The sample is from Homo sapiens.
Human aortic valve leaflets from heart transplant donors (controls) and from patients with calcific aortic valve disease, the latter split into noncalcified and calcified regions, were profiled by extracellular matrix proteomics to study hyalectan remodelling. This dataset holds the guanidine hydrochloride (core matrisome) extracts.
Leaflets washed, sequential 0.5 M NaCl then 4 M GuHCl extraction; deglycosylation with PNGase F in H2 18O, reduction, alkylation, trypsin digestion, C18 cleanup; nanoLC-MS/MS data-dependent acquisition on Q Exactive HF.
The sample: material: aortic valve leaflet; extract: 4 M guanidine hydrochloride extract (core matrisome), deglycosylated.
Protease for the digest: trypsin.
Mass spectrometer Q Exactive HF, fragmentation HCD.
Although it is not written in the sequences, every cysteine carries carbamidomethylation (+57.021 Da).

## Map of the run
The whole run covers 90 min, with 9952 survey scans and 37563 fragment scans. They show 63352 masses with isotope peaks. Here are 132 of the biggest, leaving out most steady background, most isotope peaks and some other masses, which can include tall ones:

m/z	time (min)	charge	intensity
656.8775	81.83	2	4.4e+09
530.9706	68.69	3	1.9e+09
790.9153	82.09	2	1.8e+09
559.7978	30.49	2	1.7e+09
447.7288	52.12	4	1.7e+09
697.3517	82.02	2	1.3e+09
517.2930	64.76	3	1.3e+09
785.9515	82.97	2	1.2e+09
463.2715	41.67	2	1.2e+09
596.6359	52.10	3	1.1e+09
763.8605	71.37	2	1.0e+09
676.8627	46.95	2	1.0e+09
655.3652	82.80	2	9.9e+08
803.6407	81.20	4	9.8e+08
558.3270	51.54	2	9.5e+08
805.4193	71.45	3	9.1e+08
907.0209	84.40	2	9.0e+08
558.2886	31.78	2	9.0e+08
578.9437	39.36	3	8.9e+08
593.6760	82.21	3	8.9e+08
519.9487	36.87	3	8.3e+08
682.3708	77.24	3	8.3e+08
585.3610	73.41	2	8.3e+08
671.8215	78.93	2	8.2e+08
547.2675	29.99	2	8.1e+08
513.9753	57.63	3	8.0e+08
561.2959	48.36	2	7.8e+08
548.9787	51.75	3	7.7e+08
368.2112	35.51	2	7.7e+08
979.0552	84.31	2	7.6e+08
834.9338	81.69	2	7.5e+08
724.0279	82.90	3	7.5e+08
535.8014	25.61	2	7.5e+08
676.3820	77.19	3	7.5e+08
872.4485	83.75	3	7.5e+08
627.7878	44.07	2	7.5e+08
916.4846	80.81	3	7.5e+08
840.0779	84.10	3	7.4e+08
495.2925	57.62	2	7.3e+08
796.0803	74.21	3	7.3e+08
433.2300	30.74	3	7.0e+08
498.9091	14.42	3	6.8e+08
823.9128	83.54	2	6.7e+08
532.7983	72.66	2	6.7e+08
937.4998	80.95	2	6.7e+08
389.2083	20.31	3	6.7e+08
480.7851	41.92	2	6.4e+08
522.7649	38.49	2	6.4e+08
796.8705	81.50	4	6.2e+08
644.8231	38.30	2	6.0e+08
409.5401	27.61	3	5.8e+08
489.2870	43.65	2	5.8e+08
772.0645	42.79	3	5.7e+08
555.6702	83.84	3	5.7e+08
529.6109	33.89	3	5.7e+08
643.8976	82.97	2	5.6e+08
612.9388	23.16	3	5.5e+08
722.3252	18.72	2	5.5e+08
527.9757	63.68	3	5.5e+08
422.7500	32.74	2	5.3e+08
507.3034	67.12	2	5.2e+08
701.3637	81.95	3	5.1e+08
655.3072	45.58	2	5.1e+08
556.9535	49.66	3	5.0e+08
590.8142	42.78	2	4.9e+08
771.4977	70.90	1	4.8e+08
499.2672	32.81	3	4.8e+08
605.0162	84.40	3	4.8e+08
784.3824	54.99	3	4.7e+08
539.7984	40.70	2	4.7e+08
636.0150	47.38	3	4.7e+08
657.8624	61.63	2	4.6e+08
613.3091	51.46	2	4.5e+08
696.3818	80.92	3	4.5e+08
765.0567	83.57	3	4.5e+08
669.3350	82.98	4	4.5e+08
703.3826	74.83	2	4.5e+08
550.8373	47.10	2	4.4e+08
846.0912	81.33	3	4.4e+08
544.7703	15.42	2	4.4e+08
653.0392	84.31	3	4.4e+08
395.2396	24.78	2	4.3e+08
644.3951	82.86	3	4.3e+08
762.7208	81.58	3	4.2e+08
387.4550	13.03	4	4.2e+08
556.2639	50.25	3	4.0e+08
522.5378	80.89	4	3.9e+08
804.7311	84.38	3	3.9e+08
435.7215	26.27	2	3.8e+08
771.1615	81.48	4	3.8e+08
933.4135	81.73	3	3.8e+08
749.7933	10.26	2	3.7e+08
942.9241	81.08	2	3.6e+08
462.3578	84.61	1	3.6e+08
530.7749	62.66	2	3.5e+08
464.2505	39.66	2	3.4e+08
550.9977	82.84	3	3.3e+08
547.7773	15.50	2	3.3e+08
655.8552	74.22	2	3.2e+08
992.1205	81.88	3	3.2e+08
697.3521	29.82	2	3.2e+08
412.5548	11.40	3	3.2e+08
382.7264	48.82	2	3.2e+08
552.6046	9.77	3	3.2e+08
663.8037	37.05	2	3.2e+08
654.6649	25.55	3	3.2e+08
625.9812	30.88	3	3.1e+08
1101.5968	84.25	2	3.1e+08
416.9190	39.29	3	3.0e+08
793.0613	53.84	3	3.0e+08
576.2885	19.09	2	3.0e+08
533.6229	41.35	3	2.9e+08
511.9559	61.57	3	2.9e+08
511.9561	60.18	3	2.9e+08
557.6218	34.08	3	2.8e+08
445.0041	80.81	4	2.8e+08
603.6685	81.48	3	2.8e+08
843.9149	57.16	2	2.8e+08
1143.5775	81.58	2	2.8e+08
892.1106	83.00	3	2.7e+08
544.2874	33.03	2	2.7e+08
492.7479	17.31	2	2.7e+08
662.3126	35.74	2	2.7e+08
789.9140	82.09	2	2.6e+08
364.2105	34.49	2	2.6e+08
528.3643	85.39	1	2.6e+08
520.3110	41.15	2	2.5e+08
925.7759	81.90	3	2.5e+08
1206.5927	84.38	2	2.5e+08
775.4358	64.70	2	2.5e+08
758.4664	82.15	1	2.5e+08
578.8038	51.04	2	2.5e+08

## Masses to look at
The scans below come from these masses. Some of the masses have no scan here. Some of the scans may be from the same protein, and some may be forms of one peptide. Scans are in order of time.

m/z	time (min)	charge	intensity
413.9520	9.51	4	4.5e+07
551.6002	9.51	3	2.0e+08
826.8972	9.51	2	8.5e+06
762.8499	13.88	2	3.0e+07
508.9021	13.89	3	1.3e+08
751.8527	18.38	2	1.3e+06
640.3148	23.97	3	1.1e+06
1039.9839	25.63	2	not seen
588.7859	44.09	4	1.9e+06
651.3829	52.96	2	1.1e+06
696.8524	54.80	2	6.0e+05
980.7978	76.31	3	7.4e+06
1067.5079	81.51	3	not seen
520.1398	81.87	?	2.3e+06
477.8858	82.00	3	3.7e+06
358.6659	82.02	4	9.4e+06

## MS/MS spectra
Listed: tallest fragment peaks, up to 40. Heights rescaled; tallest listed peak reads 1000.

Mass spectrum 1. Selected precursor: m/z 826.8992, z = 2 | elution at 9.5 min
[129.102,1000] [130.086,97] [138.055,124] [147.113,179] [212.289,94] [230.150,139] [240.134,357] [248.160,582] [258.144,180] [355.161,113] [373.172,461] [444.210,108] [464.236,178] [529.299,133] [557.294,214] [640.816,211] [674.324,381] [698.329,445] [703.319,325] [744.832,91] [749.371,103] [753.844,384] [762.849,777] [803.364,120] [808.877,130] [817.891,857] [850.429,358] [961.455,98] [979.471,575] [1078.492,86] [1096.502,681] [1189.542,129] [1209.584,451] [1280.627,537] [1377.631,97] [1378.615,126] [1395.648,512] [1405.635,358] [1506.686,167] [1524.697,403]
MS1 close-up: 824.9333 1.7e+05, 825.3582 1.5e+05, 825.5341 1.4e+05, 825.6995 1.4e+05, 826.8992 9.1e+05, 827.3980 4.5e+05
Suggested sequence: KEDALN(deam)ETRESETK isolated at M+2, highly likely, 90%
Protein: Clusterin (CLU, P10909)
Identified fragments:
ion	m/z
y1-H2O	129.10
y1-NH3	130.09
y1	147.11
a2	230.15
b2-H2O	240.13
y2	248.16
b2	258.14
b3-H2O	355.16
b3	373.17
b4	444.21
y4	464.24
a5	529.30
b5	557.29
y7	850.43
y8-H2O	961.46
y8	979.47

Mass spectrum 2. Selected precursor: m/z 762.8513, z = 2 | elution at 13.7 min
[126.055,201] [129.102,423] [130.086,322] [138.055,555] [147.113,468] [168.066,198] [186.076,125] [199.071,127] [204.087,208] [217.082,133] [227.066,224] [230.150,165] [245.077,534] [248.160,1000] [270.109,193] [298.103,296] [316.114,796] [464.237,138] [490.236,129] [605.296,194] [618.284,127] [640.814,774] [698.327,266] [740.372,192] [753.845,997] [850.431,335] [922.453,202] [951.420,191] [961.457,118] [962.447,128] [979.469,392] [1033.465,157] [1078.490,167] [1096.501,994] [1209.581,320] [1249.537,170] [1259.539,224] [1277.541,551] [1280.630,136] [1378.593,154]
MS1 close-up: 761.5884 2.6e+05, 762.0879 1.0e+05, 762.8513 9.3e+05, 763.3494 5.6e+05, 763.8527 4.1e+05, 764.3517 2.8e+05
Suggested sequence: EDALN(deam)ETRESETK isolated at M+2, highly likely, 90%
Protein: Clusterin (CLU, P10909)
Identified fragments:
ion	m/z
y1-H2O	129.10
y1-NH3	130.09
y1	147.11
a2	217.08
b2-H2O	227.07
y2-H2O	230.15
b2	245.08
y2	248.16
b3-H2O	298.10
b3	316.11
y4	464.24
y8²⁺	490.24
y7	850.43
y8-H2O	961.46
y8-NH3	962.45
y8	979.47

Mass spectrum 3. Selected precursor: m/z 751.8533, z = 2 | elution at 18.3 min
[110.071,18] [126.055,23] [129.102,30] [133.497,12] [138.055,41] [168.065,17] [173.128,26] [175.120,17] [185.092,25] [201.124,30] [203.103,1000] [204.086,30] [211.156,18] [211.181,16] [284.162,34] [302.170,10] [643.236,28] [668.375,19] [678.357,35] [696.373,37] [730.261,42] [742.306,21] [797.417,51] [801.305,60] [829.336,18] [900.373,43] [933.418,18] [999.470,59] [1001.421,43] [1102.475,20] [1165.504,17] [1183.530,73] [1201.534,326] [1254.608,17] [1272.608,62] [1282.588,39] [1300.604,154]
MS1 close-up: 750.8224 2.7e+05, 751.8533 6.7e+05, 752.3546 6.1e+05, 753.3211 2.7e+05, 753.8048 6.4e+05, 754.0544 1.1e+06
Suggested sequence: VTTVASHTSDSDVPS, almost certain, 99%
Protein: Clusterin (CLU, P10909)
Identified fragments:
ion	m/z
imm H	110.07
a2	173.13
y2-H2O	185.09
b2	201.12
y2	203.10
b3-H2O	284.16
b3	302.17
a7	668.38
b7-H2O	678.36
b7	696.37
b8	797.42
b10	999.47
y11	1102.48
b12-H2O	1183.53
b12	1201.53
a13	1272.61
b13-H2O	1282.59
b13	1300.60

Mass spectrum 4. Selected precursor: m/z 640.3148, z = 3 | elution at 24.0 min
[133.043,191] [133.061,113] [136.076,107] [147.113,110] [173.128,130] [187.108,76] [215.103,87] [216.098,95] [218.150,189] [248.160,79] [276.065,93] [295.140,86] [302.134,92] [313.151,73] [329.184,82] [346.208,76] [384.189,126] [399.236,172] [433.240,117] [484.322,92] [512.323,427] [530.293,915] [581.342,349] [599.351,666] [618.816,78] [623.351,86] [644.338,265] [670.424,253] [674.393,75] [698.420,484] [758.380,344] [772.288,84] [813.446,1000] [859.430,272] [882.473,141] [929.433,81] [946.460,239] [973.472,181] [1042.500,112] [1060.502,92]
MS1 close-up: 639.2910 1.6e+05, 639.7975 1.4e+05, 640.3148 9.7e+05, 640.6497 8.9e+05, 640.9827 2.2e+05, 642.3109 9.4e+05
Suggested sequence: REILSVDCSTNNPSQAK, almost certain, 99%
Protein: Clusterin (CLU, P10909)
Identified fragments:
ion	m/z
imm C(cam)	133.04
y1	147.11
internal SV	187.11
internal VD	215.10
internal TN	216.10
y2	218.15
internal DC	276.07
internal PSQ-H2O	295.14
internal SVD	302.13
internal PSQ	313.15
y3-NH3	329.18
y3	346.21
internal PSQA	384.19
b3	399.24
y4	433.24
a4	484.32
b4	512.32
y5	530.29
b5-H2O	581.34
b5	599.35
y6	644.34
a6	670.42
b6	698.42
y7	758.38
b7	813.45
y8	859.43
y9-NH3	929.43
y9	946.46
b8	973.47
b9-H2O	1042.50
b9	1060.50

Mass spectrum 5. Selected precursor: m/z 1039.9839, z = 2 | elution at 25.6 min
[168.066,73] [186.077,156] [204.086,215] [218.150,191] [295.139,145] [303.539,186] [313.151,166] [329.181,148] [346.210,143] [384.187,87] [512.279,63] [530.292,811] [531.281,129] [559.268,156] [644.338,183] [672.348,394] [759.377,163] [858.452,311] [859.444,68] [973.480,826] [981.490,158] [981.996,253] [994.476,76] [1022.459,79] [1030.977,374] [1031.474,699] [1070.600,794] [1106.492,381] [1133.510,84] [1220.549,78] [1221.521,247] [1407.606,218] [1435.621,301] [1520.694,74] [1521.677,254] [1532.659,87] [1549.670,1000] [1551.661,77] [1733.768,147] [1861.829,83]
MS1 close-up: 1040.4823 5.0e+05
Against scan 4, the neutral mass is about 160.03 Da heavier. The peaks in common include scan 4's y2, y3, y5, y6 and y8. Moved by the same mass: that scan's b3 to 559.27 (b4 here), b4 to 672.35 (b5 here), b5 to 759.38 (b6 here), b6 to 858.45 (b7 here), b7 to 973.48 (b8 here).
Suggested sequence: CREILSVDCSTNNPSQAK, almost certain, 99%
Protein: Clusterin (CLU, P10909)
Identified fragments:
ion	m/z
y2	218.15
internal PSQ-H2O	295.14
internal PSQ	313.15
y3-NH3	329.18
y3	346.21
internal PSQA	384.19
y5-H2O	512.28
y5	530.29
b4	559.27
y6	644.34
b5	672.35
b6	759.38
b7	858.45
y8	859.44
b8	973.48
parent-H2O²⁺	1030.98
parent-NH3²⁺	1031.47
y10	1106.49
b9	1133.51
b10	1220.55
y11	1221.52
y13	1407.61
b12	1435.62
y14	1520.69
a13	1521.68
b13-NH3	1532.66
b13	1549.67
b15	1733.77
b16	1861.83

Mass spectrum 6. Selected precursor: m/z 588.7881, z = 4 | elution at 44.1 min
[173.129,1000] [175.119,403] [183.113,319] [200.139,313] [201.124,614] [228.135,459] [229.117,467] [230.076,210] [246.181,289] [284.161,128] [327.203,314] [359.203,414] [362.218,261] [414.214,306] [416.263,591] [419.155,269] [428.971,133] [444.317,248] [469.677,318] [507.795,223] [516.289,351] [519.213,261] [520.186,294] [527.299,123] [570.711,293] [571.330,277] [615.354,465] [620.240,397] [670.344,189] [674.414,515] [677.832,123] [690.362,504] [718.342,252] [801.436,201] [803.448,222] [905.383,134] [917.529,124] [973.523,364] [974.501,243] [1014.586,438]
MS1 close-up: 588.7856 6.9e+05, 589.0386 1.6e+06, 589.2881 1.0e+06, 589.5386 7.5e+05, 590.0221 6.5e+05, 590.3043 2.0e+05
Suggested sequence: VTTVASHTSDSDVPSGVTEVVVK plus a potassium ion in place of a proton (+37.956 Da), site not determined, about even, 40%
Protein: Clusterin (CLU, P10909), if the peptide is right
Identified fragments:
ion	m/z
y3²⁺	173.13
b2-H2O	183.11
b2	201.12
y2	246.18
b3-H2O	284.16
y4	444.32
y10²⁺	507.80
b10²⁺	519.21
y6	674.41
y9	917.53
y10	1014.59

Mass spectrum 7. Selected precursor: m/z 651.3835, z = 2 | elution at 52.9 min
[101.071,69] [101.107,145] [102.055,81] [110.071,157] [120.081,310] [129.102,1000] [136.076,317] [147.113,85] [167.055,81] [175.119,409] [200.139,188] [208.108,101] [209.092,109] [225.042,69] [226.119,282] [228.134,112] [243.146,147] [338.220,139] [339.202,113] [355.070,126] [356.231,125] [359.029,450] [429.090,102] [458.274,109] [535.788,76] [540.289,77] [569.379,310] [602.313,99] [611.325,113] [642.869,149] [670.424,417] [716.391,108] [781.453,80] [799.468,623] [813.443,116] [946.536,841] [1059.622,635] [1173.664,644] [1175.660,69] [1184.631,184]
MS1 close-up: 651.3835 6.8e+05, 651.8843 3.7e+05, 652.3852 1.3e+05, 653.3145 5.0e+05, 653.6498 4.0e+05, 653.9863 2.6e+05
Suggested sequence: KNLFETPILAR, almost certain, 99%
Protein: Lactadherin (MFGE8, Q08431)
Identified fragments:
ion	m/z
a1	101.11
imm E	102.06
imm F	120.08
y1	175.12
internal NL-CO	200.14
b2-NH3	226.12
internal NL	228.13
b2	243.15
b3-H2O	338.22
b3-NH3	339.20
b3	356.23
y5	569.38
parent-NH3²⁺	642.87
y6	670.42
y7-H2O	781.45
y7	799.47
y8	946.54
y9	1059.62
y10	1173.66

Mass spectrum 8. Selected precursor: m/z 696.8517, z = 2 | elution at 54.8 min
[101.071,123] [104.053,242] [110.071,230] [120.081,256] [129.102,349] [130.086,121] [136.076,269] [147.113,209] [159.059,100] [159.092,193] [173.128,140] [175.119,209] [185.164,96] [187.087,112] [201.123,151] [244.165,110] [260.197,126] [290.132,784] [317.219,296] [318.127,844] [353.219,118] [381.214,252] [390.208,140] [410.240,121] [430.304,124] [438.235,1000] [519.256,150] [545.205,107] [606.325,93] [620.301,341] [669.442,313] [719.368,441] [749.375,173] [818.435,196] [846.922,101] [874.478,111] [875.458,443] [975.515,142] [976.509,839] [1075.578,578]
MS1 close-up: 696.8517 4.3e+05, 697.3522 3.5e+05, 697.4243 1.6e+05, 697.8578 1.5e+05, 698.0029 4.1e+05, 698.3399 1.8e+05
Suggested sequence: MWVTGVVTQ(deam)GASR, almost certain, 99%
Protein: Lactadherin (MFGE8, Q08431)
Identified fragments:
ion	m/z
imm M	104.05
imm W	159.09
internal VT-CO	173.13
y1	175.12
internal VT	201.12
a2	290.13
b2	318.13
y4	390.21
y9²⁺	438.24
y5	519.26
y6	620.30
y7	719.37
y8	818.44
y9	875.46
y10	976.51
y11	1075.58

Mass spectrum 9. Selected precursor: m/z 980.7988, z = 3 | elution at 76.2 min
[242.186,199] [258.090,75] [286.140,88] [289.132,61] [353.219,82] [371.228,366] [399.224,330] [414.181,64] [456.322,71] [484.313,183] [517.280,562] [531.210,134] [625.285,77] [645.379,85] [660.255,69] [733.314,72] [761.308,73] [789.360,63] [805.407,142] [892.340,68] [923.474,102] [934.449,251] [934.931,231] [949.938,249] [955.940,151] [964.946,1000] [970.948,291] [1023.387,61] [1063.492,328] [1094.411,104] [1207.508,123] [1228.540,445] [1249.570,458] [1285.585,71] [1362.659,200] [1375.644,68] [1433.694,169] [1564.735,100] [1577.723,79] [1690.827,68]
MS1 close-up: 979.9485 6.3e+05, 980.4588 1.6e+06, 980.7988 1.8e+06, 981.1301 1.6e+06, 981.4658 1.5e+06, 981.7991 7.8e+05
Suggested sequence: no confident match

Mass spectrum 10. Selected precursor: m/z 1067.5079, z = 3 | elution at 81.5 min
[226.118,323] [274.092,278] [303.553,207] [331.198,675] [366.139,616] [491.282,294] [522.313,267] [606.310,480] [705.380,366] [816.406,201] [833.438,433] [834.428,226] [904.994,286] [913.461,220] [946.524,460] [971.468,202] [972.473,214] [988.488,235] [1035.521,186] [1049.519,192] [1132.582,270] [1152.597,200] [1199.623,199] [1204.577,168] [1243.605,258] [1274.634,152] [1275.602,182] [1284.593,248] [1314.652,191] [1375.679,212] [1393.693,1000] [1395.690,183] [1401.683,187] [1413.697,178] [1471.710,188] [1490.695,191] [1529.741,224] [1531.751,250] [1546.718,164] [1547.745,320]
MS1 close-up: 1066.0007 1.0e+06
Suggested sequence: LDKQGNFNAWVAGSYGN(deam)DQWLQVDLGSSK isolated at M+2, highly likely, 85%
Protein: Lactadherin (MFGE8, Q08431)
Identified fragments:
ion	m/z
y5	491.28
y6	606.31
y7	705.38
y8-NH3	816.41
y8	833.44
y9	946.52
b9-NH3	971.47
b9-NH3 iso1	972.47
b9	988.49
y12	1375.68
b13	1401.68
b14-NH3	1471.71
y13	1490.70
y14-H2O	1529.74
y14	1547.75

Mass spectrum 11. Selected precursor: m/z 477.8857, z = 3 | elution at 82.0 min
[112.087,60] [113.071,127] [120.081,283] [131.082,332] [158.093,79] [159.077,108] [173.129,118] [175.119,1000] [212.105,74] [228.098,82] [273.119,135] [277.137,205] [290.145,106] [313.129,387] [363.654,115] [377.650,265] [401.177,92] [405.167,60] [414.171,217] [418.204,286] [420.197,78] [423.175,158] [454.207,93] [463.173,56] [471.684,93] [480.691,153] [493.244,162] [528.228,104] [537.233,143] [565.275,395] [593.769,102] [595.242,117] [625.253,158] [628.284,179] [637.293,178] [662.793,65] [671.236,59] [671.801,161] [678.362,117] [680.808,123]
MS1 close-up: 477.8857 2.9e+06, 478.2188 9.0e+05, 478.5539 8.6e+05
Suggested sequence: ASSIIDELFQDR, carrying a calcium ion in place of two protons (+37.947 Da) at an undetermined site, highly likely, 90%
Protein: Clusterin (CLU, P10909)
Identified fragments:
ion	m/z
imm R-NH3	112.09
imm F	120.08
a2	131.08
y1-NH3	158.09
b2	159.08
y1	175.12
b3-H2O	228.10
y2-NH3	273.12
y2	290.15
y3-NH3	401.18
y3	418.20
y11³⁺	454.21
y7-H2O²⁺	471.68
y7²⁺	480.69
y8-H2O²⁺	528.23
y8²⁺	537.23
y4	565.28
y9²⁺	593.77
b6	625.25
y10-H2O²⁺	628.28
y10²⁺	637.29
y11-H2O²⁺	671.80
y5	678.36
y11²⁺	680.81

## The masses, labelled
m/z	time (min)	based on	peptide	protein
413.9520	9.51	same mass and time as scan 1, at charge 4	KEDALN(deam)ETRESETK isolated at M+2	CLU
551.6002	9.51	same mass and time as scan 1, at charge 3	KEDALN(deam)ETRESETK isolated at M+2	CLU
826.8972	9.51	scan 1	KEDALN(deam)ETRESETK isolated at M+2	CLU
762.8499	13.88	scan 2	EDALN(deam)ETRESETK isolated at M+2	CLU
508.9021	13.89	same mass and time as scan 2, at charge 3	EDALN(deam)ETRESETK isolated at M+2	CLU
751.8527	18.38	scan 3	VTTVASHTSDSDVPS	CLU
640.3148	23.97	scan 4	REILSVDCSTNNPSQAK	CLU
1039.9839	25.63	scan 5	CREILSVDCSTNNPSQAK	CLU
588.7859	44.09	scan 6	VTTVASHTSDSDVPSGVTEVVVK and a potassium ion in place of a proton (+37.956 Da), position not fixed by the fragments (only a guess)	CLU, if the peptide is right
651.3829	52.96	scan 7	KNLFETPILAR	MFGE8
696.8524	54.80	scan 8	MWVTGVVTQ(deam)GASR	MFGE8
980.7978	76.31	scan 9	unknown	-
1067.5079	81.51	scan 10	LDKQGNFNAWVAGSYGN(deam)DQWLQVDLGSSK isolated at M+2	MFGE8
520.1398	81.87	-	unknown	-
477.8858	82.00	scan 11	ASSIIDELFQDR with a calcium ion in place of two protons (+37.947 Da) (unlocalised)	CLU
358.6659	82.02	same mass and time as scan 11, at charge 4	ASSIIDELFQDR + a calcium ion in place of two protons (+37.947 Da) (site open)	CLU

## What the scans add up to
- Scans 1, 2, 3, 4, 5 and 11: 6 peptides of Clusterin (CLU, P10909). These scans cover residues 81-94, 183-194, 305-322 and 386-400 of its 449 residues. Scan 6 may belong here too.
- Scans 7, 8 and 10: 3 peptides of Lactadherin (MFGE8, Q08431). These scans cover residues 136-148, 269-297 and 355-365 of its 387 residues.